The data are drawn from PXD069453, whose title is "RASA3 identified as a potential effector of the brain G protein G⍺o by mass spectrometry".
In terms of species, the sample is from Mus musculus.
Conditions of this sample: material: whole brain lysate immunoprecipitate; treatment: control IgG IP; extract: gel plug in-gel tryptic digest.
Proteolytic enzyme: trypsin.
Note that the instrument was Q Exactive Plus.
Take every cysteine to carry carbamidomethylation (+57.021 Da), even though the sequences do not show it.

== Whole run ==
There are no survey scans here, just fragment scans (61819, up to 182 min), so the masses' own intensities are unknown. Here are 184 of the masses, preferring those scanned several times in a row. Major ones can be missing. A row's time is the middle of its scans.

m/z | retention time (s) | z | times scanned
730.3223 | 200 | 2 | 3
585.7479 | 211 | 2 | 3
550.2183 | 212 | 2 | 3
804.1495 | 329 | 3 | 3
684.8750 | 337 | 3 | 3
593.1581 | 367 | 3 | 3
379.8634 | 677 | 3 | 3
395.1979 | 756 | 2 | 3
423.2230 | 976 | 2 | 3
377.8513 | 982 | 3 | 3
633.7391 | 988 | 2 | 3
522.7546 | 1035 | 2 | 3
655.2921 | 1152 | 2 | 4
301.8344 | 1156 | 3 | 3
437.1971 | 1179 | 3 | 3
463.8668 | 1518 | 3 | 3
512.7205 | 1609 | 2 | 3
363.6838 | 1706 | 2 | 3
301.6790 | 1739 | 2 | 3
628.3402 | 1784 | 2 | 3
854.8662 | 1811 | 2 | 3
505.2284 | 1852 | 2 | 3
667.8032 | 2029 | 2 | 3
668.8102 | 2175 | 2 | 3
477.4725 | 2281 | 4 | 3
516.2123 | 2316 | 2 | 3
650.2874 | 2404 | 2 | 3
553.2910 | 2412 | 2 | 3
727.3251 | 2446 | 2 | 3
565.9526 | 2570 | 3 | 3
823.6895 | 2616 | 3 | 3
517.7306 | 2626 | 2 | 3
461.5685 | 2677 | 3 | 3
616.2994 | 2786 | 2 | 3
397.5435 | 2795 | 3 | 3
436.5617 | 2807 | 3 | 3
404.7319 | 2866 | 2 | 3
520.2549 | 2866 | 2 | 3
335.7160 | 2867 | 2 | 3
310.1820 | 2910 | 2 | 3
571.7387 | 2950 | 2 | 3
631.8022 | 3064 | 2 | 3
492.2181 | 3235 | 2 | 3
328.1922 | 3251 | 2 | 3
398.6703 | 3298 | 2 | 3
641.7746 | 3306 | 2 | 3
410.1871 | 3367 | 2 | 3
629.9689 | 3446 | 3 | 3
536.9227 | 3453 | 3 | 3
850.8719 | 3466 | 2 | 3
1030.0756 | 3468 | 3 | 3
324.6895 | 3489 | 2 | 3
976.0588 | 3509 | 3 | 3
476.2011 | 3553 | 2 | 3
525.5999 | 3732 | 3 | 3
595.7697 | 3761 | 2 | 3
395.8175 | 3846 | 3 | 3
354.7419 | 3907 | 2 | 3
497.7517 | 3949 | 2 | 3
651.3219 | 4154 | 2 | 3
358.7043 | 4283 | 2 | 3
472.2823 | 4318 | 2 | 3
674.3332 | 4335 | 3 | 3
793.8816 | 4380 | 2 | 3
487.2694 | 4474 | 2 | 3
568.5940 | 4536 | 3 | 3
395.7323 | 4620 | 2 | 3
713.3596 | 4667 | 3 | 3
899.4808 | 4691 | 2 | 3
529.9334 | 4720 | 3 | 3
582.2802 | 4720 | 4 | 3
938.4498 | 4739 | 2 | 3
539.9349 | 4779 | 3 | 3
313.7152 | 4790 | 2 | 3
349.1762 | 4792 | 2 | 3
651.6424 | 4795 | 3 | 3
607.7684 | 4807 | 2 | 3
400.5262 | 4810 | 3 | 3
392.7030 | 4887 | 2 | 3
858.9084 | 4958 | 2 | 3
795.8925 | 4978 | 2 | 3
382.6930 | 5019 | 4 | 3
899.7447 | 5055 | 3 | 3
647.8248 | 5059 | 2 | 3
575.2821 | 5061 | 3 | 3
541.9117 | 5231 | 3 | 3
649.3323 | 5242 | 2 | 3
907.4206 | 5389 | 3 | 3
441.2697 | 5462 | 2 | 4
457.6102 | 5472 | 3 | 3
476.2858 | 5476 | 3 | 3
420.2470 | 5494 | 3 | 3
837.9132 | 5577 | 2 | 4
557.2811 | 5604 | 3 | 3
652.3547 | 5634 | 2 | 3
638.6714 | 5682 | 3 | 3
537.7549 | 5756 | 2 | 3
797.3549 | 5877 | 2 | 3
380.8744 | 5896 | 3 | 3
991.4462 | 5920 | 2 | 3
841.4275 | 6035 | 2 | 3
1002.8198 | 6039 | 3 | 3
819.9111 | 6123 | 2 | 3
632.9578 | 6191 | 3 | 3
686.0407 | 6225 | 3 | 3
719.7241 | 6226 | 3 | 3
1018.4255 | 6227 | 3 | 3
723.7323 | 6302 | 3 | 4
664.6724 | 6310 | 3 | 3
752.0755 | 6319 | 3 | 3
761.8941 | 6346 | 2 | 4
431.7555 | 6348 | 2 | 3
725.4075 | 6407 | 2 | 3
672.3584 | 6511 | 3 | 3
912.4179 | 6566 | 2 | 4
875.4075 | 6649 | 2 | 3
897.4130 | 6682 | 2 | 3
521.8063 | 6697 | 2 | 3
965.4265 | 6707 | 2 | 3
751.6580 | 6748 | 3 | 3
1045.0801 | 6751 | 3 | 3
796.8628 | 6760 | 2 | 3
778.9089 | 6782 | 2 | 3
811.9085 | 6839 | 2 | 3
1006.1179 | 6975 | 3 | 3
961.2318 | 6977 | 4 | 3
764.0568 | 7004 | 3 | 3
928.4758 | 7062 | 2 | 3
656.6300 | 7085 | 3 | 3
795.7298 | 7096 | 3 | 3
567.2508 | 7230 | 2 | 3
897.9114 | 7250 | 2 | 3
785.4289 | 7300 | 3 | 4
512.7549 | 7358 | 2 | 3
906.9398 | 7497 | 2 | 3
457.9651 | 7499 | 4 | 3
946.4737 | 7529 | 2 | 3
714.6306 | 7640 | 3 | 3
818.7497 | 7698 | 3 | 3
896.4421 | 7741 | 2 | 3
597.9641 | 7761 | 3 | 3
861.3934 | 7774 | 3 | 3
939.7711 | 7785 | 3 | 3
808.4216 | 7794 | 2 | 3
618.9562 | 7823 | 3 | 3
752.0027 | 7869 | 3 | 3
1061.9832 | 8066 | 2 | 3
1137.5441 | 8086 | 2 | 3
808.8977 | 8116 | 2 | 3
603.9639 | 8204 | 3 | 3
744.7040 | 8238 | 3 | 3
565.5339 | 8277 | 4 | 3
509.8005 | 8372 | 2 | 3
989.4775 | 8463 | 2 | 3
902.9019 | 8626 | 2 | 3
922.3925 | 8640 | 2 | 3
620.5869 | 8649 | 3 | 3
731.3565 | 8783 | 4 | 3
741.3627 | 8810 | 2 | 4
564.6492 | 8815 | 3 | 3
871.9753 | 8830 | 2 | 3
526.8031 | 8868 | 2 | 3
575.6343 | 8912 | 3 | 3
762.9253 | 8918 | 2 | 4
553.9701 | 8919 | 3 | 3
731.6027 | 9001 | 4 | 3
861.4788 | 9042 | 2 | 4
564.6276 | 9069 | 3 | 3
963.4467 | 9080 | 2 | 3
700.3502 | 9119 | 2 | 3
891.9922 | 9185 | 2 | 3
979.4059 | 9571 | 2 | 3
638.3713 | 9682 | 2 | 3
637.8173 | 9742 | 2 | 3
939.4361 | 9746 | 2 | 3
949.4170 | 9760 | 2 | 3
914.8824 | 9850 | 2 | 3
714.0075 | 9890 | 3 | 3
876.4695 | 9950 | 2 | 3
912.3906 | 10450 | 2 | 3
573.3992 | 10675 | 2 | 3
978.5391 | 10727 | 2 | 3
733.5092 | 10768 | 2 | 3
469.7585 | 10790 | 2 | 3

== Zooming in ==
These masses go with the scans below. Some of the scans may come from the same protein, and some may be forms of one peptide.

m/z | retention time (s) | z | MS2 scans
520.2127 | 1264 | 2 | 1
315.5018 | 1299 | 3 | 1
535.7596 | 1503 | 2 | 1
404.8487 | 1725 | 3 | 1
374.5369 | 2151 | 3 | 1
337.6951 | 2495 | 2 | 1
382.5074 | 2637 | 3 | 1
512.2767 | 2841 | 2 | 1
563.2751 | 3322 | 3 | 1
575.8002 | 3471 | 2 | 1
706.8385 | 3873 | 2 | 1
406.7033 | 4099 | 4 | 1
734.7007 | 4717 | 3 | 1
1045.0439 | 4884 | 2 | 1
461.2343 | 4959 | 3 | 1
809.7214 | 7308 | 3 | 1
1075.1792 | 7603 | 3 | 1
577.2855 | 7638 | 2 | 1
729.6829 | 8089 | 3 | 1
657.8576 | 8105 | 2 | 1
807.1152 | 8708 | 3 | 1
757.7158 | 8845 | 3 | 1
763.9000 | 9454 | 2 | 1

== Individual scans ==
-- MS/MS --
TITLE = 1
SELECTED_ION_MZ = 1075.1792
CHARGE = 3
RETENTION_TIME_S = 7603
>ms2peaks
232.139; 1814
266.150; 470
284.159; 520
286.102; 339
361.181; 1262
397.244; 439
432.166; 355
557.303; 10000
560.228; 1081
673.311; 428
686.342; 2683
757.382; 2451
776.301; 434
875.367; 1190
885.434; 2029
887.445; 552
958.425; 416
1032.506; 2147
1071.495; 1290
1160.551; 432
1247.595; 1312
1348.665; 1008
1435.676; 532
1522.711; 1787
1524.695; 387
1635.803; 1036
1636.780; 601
Interpretation: SDTQQSEVTLSEPSVLSSTSQFQAEPVEGR
ID confidence: 0.99
Competing matches: none in contention
Protein: Isoform 3 of Ankyrin-2 (Ank2, Q8C8R3-3) (or a close relative)
Assignments: y2 (232.139), int(PSV-H2O) (266.150), int(PSV) (284.159), b3-H2O (286.102), y3 (361.181), int(PSVL) (397.244), b4 (432.166), y5 (557.303), b5 (560.228), y6 (686.342), y7 (757.382), b7 (776.301), b8 (875.367), y8 (885.434), y9 (1032.506), b10-H2O (1071.495), y10 (1160.551), y11 (1247.595), y13 (1435.676), y14 (1522.711), y15 (1635.803)

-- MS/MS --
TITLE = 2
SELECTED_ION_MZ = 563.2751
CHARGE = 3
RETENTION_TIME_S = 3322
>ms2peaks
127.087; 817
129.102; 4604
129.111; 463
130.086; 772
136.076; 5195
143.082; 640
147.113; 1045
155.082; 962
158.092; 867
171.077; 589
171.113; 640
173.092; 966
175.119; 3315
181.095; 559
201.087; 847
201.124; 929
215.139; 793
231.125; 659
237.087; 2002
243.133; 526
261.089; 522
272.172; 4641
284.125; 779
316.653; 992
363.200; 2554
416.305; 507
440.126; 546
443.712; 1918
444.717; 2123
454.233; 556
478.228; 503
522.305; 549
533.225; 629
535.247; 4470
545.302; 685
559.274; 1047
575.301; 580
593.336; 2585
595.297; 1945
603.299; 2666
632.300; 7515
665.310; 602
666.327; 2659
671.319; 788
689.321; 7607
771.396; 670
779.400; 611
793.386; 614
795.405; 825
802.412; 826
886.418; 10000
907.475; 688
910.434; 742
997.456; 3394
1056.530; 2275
Interpretation: (-17.03)-QHRPTPADLGPGDTSR
ID confidence: 0.99
Competing matches: none in contention
Protein: Centrosomal protein of 170 kDa protein B (Cep170b, Q80U49)
Assignments: int(GP-CO) (127.087), int(GP) (155.082), y1-NH3 (158.092), int(LG) (171.113), y1 (175.119), int(PAD) (284.125), y6++ (316.653), y3 (363.200), b8++ (443.712), int(PADLG) (454.233), y4 (478.228), y5 (535.247), a5 (575.301), b5 (603.299), y6 (632.300), y7-H2O (671.319), y7 (689.321), b7 (771.396), y8 (802.412), b8 (886.418), b10 (1056.530)

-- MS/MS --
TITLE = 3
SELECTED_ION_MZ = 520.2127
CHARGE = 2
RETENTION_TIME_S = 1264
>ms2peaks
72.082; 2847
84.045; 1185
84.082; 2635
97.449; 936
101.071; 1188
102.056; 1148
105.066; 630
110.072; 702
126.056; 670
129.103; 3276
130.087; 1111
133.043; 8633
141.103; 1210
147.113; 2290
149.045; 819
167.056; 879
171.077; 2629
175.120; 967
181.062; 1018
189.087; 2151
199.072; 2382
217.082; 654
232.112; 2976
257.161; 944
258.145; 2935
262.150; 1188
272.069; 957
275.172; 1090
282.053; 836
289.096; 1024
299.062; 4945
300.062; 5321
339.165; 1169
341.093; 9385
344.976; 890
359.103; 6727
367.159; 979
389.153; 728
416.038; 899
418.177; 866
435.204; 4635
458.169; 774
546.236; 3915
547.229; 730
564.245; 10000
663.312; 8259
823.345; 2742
Interpretation: ESCVECQK
ID confidence: 0.99
Competing matches: none in contention
Protein: LIM domain and actin-binding protein 1 (Lima1, Q9ERG0)
Assignments: immonium V (72.082), immonium E-H2O (84.045), immonium K-NH3 (84.082), immonium Q (101.071), a1 (102.056), y1-H2O (129.103), y1-NH3 (130.087), immonium C(cam) (133.043), y1 (147.113), a2 (189.087), b2-H2O (199.072), b2 (217.082), y2-H2O (257.161), y2-NH3 (258.145), y2 (275.172), int(CQ) (289.096), b3-H2O (359.103), int(CVE) (389.153), y3-NH3 (418.177), y3 (435.204), b4-H2O (458.169), y4-H2O (546.236), y4 (564.245), y5 (663.312), y6 (823.345)

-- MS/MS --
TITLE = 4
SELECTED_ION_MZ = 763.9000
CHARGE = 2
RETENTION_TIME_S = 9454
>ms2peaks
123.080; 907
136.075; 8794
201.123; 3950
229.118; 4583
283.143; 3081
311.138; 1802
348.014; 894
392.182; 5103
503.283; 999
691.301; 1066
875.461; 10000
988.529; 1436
Interpretation: DIYFLPFQDQLK
ID confidence: 0.90
Competing matches: none in contention
Protein: von Willebrand factor A domain-containing protein 8 (Vwa8, Q8CC88)
Assignments: immonium Y (136.075), a2 (201.123), b2 (229.118), int(YF-CO) (283.143), int(YF) (311.138), b3 (392.182), y4 (503.283), y7 (875.461)

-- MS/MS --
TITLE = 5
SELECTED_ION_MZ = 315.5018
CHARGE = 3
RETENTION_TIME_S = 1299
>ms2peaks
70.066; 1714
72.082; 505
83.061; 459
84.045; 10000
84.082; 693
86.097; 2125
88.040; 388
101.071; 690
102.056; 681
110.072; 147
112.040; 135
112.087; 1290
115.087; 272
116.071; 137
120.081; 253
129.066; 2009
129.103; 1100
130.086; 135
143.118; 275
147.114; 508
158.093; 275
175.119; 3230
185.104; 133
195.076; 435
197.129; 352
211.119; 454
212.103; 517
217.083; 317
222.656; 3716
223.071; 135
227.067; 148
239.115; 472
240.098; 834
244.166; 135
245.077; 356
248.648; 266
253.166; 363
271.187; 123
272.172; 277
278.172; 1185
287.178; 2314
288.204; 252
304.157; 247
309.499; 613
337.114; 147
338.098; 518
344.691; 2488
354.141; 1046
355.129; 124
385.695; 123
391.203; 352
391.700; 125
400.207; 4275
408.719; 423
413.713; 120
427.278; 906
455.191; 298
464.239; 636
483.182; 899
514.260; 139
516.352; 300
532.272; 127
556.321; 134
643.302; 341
Interpretation: QQDEIRR
ID confidence: 0.99
Competing matches: none in contention
Protein: Coronin-2B (Coro2b, Q8BH44)
Assignments: immonium E-H2O (84.045), immonium L/I (86.097), immonium D (88.040), a1 (101.071), immonium E (102.056), immonium R-NH3 (112.087), y1-NH3 (158.093), y1 (175.119), int(DE-CO) (217.083), y3++ (222.656), int(DE-H2O) (227.067), b2-H2O (239.115), b2-NH3 (240.098), int(DE) (245.077), y4-H2O++ (278.172), y4++ (287.178), prec-H2O+++ (309.499), y5++ (344.691), b3-H2O (354.141), b3-NH3 (355.129), b6++ (385.695), y6-NH3++ (400.207), y6++ (408.719), y3-NH3 (427.278), b4-H2O (483.182), int(DEIR) (514.260), y4-NH3 (556.321)

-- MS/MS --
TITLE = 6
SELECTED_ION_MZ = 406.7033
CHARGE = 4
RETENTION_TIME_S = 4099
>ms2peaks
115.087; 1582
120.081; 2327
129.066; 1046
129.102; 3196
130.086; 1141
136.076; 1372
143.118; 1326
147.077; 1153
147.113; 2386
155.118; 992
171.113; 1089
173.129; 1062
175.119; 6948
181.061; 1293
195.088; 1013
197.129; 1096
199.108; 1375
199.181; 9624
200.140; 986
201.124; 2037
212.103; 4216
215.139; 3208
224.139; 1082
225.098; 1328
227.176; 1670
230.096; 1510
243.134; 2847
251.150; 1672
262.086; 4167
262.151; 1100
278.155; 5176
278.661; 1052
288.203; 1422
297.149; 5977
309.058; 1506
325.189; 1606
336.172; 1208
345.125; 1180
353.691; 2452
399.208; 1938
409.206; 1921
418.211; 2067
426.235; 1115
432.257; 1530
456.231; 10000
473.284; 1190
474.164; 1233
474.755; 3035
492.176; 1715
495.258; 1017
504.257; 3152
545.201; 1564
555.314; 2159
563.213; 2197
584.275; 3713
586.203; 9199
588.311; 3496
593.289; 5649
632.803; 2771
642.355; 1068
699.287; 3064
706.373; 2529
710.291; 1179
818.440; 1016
Interpretation: NM(+15.99)TEALLELHGHSR
ID confidence: 0.99
Competing matches: none in contention
Protein: Coronin-2B (Coro2b, Q8BH44)
Assignments: y1 (175.119), b2 (262.086), y2 (262.151), y5++ (297.149), b3-H2O (345.125), y6++ (353.691), y3 (399.208), y7-H2O++ (409.206), y7++ (418.211), y4 (456.231), b4-H2O (474.164), y8++ (474.755), b4 (492.176), b5-H2O (545.201), b5 (563.213), y5 (593.289), y6 (706.373)

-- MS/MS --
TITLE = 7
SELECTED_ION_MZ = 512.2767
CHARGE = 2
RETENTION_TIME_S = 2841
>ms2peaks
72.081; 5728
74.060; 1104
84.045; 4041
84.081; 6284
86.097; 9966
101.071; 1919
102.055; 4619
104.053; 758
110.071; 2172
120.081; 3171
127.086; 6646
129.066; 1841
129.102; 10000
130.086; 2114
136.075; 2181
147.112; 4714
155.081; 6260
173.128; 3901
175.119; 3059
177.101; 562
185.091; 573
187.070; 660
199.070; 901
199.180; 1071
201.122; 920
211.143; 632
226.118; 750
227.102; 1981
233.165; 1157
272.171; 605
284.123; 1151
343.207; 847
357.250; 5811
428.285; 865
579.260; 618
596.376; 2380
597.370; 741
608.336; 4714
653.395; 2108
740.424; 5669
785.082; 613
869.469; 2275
Interpretation: GPESGPAAPLK
ID confidence: 0.99
Competing matches: none in contention
Protein: SH3 and multiple ankyrin repeat domains protein 2 (Shank2, Q80Z38)
Assignments: immonium E-H2O (84.045), immonium K-NH3 (84.081), immonium L/I (86.097), immonium E (102.055), a2 (127.086), y1-H2O (129.102), y1-NH3 (130.086), y1 (147.112), b2 (155.081), int(PL) (211.143), int(GPA) (226.118), int(PE) (227.102), b3 (284.123), y3 (357.250), y4 (428.285), y6 (596.376), y7 (653.395), y8 (740.424), y9 (869.469)

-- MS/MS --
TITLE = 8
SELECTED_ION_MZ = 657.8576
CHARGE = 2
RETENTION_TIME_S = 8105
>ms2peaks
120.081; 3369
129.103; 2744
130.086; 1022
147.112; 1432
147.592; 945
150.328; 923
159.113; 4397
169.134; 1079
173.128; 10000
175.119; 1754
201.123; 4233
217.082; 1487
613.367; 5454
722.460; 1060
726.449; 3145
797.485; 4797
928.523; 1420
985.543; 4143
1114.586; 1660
Interpretation: SLEGMALPLEVR
ID confidence: 0.99
Competing matches: none in contention
Protein: Disco interacting protein 2 homolog C (Dip2c, E9PWR4)
Assignments: a2 (173.128), y1 (175.119), b2 (201.123), y5 (613.367), y6 (726.449), y7 (797.485), y8 (928.523), y9 (985.543), y10 (1114.586)

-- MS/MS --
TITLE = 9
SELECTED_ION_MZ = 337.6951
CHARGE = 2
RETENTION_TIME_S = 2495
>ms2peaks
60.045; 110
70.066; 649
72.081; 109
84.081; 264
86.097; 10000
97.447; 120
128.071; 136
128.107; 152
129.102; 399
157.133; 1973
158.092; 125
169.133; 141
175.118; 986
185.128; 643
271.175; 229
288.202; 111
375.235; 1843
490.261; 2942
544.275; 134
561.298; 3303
Interpretation: no confident match

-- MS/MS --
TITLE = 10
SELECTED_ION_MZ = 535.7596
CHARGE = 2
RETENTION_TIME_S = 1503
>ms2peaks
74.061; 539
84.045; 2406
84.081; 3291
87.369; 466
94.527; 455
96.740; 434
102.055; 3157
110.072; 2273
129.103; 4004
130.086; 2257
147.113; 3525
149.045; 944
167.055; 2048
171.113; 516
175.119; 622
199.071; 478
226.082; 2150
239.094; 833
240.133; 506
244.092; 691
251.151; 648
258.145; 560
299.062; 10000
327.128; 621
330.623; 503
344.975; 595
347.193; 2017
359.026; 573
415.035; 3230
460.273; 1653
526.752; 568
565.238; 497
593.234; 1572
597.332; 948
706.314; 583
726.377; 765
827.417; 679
Interpretation: ENTEHLAEK
ID confidence: 0.99
Competing matches: none in contention
Protein: Centrosomal protein of 170 kDa protein B (Cep170b, Q80U49)
Assignments: immonium T (74.061), immonium E-H2O (84.045), immonium K-NH3 (84.081), a1 (102.055), immonium H (110.072), y1-H2O (129.103), y1-NH3 (130.086), y1 (147.113), b2-H2O (226.082), b2 (244.092), int(HL) (251.151), y2-H2O (258.145), b3-H2O (327.128), y3 (347.193), y4 (460.273), prec-H2O++ (526.752), b5-H2O (593.234), y5 (597.332), b6-H2O (706.314), y6 (726.377), y7 (827.417)

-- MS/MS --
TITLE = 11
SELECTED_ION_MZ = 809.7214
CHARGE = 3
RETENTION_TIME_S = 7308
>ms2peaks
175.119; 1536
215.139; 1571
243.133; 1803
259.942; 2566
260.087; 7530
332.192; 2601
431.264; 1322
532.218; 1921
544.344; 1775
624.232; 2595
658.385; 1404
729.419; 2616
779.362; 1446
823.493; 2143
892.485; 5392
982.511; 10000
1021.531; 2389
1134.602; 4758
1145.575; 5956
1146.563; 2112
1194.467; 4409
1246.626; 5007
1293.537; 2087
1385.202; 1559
Interpretation: NHQEDPSEEAGVLEYANLVGQK
ID confidence: 0.90
Competing matches: none in contention
Protein: Arginyl-tRNA--protein transferase 1 (Ate1, Q9Z2A5)
Assignments: int(LE-CO) (215.139), int(LE) (243.133), y3 (332.192), y4 (431.264), y5 (544.344), b5 (624.232), y6 (658.385), y7 (729.419), y8 (892.485), y9 (1021.531), y10 (1134.602), b11 (1194.467), b12 (1293.537)

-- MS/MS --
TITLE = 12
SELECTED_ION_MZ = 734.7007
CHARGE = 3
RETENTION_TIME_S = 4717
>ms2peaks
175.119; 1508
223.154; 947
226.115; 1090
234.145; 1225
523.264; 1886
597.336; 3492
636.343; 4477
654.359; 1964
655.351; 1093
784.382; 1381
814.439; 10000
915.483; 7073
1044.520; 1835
Interpretation: GSGLAHLPSSNHETPEATLAGR
ID confidence: 0.90
Competing matches: none in contention
Protein: Centrosomal protein of 170 kDa protein B (Cep170b, Q80U49)
Assignments: y1 (175.119), b6 (523.264), b7 (636.343), y8 (814.439), y9 (915.483), y10 (1044.520)

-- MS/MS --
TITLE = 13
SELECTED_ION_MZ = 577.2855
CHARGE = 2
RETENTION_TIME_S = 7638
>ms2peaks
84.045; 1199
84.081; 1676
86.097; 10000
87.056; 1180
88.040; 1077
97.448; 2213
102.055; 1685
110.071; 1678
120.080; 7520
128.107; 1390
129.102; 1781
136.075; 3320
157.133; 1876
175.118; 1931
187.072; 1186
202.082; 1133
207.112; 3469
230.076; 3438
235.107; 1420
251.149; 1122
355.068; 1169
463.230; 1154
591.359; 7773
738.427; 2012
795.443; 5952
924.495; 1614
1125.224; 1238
Interpretation: DNEGFGFVLR
ID confidence: 0.99
Competing matches: none in contention
Protein: SH3 and multiple ankyrin repeat domains protein 2 (Shank2, Q80Z38)
Assignments: immonium E-H2O (84.045), immonium L/I (86.097), immonium N (87.056), a1 (88.040), immonium E (102.055), immonium F (120.080), y1 (175.118), int(EG) (187.072), a2 (202.082), b2 (230.076), y5 (591.359), y6 (738.427), y7 (795.443), y8 (924.495)

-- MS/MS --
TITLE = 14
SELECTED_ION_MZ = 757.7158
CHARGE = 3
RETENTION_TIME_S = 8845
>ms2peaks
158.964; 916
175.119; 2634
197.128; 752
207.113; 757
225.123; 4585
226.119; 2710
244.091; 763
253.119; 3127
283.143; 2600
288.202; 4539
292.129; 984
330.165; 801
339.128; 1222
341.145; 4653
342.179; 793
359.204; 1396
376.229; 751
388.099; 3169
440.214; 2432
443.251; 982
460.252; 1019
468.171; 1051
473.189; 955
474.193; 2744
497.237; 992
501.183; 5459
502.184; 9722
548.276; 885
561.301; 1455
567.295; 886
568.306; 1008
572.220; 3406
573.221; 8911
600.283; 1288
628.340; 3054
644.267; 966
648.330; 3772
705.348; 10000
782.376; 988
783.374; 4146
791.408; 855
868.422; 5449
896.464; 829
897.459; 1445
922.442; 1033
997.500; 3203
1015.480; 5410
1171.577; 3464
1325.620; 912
Interpretation: FSELLAPQDVGVFYGSTTPSR
ID confidence: 0.90
Competing matches: none in contention
Protein: Period circadian protein homolog 1 (Per1, O35973)
Assignments: y1 (175.119), a2 (207.113), int(SEL) (330.165), int(PQD) (341.145), y3-NH3 (342.179), y3 (359.204), int(PQDV) (440.214), int(SELL) (443.251), y4 (460.252), int(PQDVG) (497.237), y5 (561.301), y6 (648.330), y7 (705.348), y8 (868.422), y9 (1015.480), y11 (1171.577)

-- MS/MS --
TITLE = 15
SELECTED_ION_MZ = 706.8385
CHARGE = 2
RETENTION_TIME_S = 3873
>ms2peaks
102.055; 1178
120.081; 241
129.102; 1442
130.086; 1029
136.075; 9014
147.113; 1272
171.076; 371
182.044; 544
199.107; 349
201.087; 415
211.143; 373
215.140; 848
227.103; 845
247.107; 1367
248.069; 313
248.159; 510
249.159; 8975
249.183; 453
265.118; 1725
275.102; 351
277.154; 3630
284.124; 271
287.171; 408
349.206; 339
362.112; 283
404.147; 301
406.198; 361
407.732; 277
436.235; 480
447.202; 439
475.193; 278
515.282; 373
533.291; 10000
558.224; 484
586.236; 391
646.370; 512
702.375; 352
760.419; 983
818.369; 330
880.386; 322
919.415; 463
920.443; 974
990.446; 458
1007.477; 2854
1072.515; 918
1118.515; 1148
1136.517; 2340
Interpretation: YLESCNIPSTTK
ID confidence: 0.99
Competing matches: none in contention
Protein: Period circadian protein homolog 1 (Per1, O35973)
Assignments: immonium E (102.055), y1-H2O (129.102), y1-NH3 (130.086), immonium Y (136.075), y1 (147.113), int(IP) (211.143), int(SC) (248.069), y2 (248.159), a2 (249.159), b2 (277.154), y3 (349.206), int(SCN) (362.112), b3 (406.198), y4 (436.235), int(SCNI) (475.193), y5-H2O (515.282), y5 (533.291), y6 (646.370), y7 (760.419), b7 (880.386), y8 (920.443), y9-NH3 (990.446), y9 (1007.477), y10-H2O (1118.515), y10 (1136.517)

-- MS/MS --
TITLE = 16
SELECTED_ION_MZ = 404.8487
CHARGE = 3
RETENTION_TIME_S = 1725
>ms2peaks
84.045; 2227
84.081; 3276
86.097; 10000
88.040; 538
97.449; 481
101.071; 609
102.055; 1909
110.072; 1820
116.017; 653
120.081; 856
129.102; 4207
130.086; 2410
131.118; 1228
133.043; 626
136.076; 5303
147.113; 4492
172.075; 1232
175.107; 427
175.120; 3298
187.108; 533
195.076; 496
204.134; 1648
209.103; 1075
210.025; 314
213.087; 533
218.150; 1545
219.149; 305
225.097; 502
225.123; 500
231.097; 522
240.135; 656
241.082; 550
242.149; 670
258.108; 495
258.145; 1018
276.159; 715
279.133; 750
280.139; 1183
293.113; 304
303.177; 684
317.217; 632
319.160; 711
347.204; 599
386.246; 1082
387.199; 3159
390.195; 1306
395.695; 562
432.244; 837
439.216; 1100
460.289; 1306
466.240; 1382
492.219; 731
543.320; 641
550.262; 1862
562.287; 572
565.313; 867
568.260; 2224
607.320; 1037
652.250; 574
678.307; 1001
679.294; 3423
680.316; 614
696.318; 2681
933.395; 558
Interpretation: AAHPDCEDVAK
ID confidence: 0.99
Competing matches: none in contention
Protein: Armadillo repeat-containing protein 6 (Armc6, Q8BNU0)
Assignments: immonium E-H2O (84.045), immonium K-NH3 (84.081), immonium D (88.040), immonium E (102.055), immonium H (110.072), y1-H2O (129.102), y1-NH3 (130.086), immonium C(cam) (133.043), y1 (147.113), y2 (218.150), b3 (280.139), y3 (317.217), y4 (432.244), b5 (492.219), b6 (652.250), y8 (933.395)

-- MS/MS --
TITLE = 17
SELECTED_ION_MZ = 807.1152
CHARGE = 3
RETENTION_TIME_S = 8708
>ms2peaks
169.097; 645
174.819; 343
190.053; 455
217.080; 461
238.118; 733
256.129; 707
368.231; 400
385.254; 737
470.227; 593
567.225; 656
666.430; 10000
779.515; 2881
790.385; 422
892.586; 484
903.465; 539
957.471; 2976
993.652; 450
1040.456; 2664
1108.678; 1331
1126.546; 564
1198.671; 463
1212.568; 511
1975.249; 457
Interpretation: ARPAAQSSTSPASVDTLLPALPLR
ID confidence: 0.90
Competing matches: none in contention
Protein: Centrosomal protein of 170 kDa protein B (Cep170b, Q80U49)
Assignments: int(PA) (169.097), int(DT) (217.080), int(SPA-H2O) (238.118), int(SPA) (256.129), y3-NH3 (368.231), y3 (385.254), b10-H2O++ (470.227), y6 (666.430), y7 (779.515), y8 (892.586), b10 (957.471), y9 (993.652), y10 (1108.678)

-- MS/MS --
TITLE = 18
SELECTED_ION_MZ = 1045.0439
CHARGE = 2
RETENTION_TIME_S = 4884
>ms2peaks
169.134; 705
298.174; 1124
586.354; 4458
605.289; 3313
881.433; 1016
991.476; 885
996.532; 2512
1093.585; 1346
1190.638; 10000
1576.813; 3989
Interpretation: GASPVTPSTTPPPPTDPQLTK
ID confidence: 0.90
Competing matches: none in contention
Protein: Centrosomal protein of 170 kDa protein B (Cep170b, Q80U49)
Assignments: int(PVT) (298.174), y5 (586.354), int(PPPPTD) (605.289), b10-H2O (881.433), y9 (996.532), y10 (1093.585), y11 (1190.638), y15 (1576.813)

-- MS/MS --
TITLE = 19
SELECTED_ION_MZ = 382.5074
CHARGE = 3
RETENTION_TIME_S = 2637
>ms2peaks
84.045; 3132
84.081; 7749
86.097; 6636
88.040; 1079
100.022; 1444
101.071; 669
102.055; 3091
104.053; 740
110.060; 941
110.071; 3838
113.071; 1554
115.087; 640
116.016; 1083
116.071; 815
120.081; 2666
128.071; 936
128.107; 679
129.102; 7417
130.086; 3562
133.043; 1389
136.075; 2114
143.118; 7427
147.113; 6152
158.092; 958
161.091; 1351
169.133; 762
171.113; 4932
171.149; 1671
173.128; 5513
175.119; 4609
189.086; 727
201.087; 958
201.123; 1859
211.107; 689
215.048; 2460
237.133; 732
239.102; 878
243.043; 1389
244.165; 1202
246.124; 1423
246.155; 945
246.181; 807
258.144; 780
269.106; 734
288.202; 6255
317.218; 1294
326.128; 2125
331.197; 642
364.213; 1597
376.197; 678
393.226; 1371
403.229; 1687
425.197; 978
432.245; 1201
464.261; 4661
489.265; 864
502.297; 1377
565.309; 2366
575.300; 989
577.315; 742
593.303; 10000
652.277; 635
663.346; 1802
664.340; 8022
Interpretation: GMHVCEDAVK
ID confidence: 0.90
Competing matches: none in contention
Protein: Numb-like protein (Numbl, O08919)
Assignments: immonium E-H2O (84.045), immonium K-NH3 (84.081), immonium D (88.040), immonium E (102.055), immonium M (104.053), immonium H (110.071), y1-H2O (129.102), y1-NH3 (130.086), immonium C(cam) (133.043), y1 (147.113), y2 (246.181), y3 (317.218), b3 (326.128), b4 (425.197), y4 (432.245)

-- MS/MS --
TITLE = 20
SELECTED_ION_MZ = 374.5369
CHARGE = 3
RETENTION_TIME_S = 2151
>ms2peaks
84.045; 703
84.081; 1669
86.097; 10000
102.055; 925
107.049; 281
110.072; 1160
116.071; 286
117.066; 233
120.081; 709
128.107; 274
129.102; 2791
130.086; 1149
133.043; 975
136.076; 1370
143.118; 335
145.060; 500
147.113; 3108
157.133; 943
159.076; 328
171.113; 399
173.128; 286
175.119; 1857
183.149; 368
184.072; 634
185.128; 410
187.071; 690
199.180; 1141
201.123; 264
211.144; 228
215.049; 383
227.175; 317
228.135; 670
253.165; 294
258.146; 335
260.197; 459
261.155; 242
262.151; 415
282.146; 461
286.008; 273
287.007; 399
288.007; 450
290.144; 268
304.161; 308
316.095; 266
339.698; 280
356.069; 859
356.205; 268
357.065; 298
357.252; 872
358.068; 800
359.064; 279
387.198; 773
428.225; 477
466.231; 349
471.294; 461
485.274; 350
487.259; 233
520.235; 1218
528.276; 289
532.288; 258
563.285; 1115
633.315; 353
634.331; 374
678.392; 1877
Interpretation: LGSGEPSHPIK
ID confidence: 0.99
Competing matches: none in contention
Protein: Arginyl-tRNA--protein transferase 1 (Ate1, Q9Z2A5)
Assignments: immonium E-H2O (84.045), immonium K-NH3 (84.081), immonium L/I (86.097), immonium E (102.055), immonium H (110.072), y1-H2O (129.102), y1-NH3 (130.086), a2 (143.118), y1 (147.113), b2 (171.113), b3 (258.146), y2 (260.197), y6++ (339.698), y3 (357.252), int(PSHPI) (532.288), y6 (678.392)

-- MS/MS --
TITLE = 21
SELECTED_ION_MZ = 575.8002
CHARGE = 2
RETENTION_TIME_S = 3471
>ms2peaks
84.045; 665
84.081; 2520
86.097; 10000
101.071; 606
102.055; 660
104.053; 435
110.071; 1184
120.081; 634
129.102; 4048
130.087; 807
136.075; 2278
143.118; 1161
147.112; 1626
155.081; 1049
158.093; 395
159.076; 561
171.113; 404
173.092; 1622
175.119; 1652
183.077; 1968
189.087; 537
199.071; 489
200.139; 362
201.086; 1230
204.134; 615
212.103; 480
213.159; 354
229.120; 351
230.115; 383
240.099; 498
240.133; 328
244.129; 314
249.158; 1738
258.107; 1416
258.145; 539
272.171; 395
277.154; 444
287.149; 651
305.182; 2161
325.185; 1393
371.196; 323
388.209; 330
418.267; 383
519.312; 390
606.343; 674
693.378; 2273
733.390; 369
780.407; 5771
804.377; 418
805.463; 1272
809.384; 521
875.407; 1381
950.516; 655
Interpretation: EAGLSSSTITGK
ID confidence: 0.99
Competing matches: none in contention
Protein: Calmodulin-regulated spectrin-associated protein 1 (Camsap1, A2AHC3)
Assignments: immonium E-H2O (84.045), immonium K-NH3 (84.081), immonium L/I (86.097), a1 (102.055), y1-H2O (129.102), y1-NH3 (130.087), int(GL-CO) (143.118), y1 (147.112), int(TG) (159.076), int(GL) (171.113), a2 (173.092), b2-H2O (183.077), int(ST) (189.087), b2 (201.086), y2 (204.134), a3 (230.115), b3-H2O (240.099), int(GLS-H2O) (240.133), b3 (258.107), int(GLS) (258.145), y3 (305.182), b4 (371.196), y4 (418.267), y5 (519.312), y6 (606.343), y7 (693.378), y8 (780.407), y10 (950.516)

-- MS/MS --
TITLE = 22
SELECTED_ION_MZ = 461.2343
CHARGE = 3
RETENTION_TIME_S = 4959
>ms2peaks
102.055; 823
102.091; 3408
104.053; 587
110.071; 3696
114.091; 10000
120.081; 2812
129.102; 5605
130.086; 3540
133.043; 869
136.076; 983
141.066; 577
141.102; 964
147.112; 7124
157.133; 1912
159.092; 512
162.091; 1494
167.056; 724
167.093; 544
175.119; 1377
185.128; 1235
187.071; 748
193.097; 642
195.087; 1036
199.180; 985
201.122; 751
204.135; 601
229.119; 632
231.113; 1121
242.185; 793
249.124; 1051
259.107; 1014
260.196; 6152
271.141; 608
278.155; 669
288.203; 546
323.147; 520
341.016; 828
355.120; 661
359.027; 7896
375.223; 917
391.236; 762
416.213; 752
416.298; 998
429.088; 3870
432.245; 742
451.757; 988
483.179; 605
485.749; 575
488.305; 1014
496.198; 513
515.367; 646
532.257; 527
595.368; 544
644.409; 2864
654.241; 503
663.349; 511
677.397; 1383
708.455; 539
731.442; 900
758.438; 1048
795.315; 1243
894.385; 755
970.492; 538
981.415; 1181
Interpretation: (+42.01)-VCGHQGNVLDIK
ID confidence: 0.90
Competing matches: none in contention
Protein: Coronin-2B (Coro2b, Q8BH44)
Assignments: immonium H (110.071), a1 (114.091), y1-H2O (129.102), y1-NH3 (130.086), immonium C(cam) (133.043), y1 (147.112), y2-H2O (242.185), y2 (260.196), int(GNV) (271.141), int(GHQ) (323.147), int(CGH) (355.120), y3 (375.223), int(CGHQ) (483.179), y4 (488.305), b4 (496.198), y7 (758.438), b7 (795.315), b8 (894.385)

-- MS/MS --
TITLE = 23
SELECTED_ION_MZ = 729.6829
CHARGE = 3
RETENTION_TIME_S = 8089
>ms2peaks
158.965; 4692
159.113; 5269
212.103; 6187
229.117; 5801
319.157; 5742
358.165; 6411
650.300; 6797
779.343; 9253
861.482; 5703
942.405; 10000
Interpretation: VEEILAQADYLYESGETEK
ID confidence: 0.90
Competing matches: none in contention
Protein: Regulator of microtubule dynamics protein 1 (Rmdn1, Q9DCV4)
Assignments: b2 (229.117), b3 (358.165), y6 (650.300), y7 (779.343), y8 (942.405)

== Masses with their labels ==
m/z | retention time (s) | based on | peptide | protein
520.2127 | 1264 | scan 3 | ESCVECQK | Lima1
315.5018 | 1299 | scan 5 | QQDEIRR | Coro2b
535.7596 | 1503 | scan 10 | ENTEHLAEK | Cep170b
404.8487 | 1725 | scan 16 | AAHPDCEDVAK | Armc6
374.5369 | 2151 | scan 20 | LGSGEPSHPIK | Ate1
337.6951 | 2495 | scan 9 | no label | -
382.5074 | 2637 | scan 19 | GMHVCEDAVK | Numbl
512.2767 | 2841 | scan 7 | GPESGPAAPLK | Shank2
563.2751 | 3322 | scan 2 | (-17.03)-QHRPTPADLGPGDTSR | Cep170b
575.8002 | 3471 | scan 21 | EAGLSSSTITGK | Camsap1
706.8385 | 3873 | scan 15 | YLESCNIPSTTK | Per1
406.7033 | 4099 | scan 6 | NM(+15.99)TEALLELHGHSR | Coro2b
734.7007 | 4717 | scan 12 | GSGLAHLPSSNHETPEATLAGR | Cep170b
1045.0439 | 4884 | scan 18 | GASPVTPSTTPPPPTDPQLTK | Cep170b
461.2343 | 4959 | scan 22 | (+42.01)-VCGHQGNVLDIK | Coro2b
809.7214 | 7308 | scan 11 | NHQEDPSEEAGVLEYANLVGQK | Ate1
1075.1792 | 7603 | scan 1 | SDTQQSEVTLSEPSVLSSTSQFQAEPVEGR | Ank2 (or a close relative)
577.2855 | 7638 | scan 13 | DNEGFGFVLR | Shank2
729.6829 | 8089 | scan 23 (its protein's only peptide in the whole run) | VEEILAQADYLYESGETEK | Rmdn1 (rests on one peptide)
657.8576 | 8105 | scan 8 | SLEGMALPLEVR | Dip2c
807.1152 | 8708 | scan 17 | ARPAAQSSTSPASVDTLLPALPLR | Cep170b
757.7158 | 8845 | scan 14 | FSELLAPQDVGVFYGSTTPSR | Per1
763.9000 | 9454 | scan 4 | DIYFLPFQDQLK | Vwa8

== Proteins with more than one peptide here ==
- Scans 2, 10, 12, 17 and 18: 5 peptides of Centrosomal protein of 170 kDa protein B (Cep170b, Q80U49). These scans cover residues 532-552, 1004-1019, 1041-1062, 1434-1442 and 1524-1547 of its 1574 residues.
- Scans 5, 6 and 22: 3 peptides of Coronin-2B (Coro2b, Q8BH44). These scans cover residues 83-94, 125-138 and 445-451 of its 480 residues.
- Scans 7 and 13: 2 peptides of SH3 and multiple ankyrin repeat domains protein 2 (Shank2, Q80Z38). These scans cover residues 254-263 and 806-816 of its 1476 residues.
- Scans 11 and 20: 2 peptides of Arginyl-tRNA--protein transferase 1 (Ate1, Q9Z2A5). These scans cover residues 179-189 and 485-506 of its 516 residues.
- Scans 14 and 15: 2 peptides of Period circadian protein homolog 1 (Per1, O35973). These scans cover residues 254-274 and 637-648 of its 1291 residues.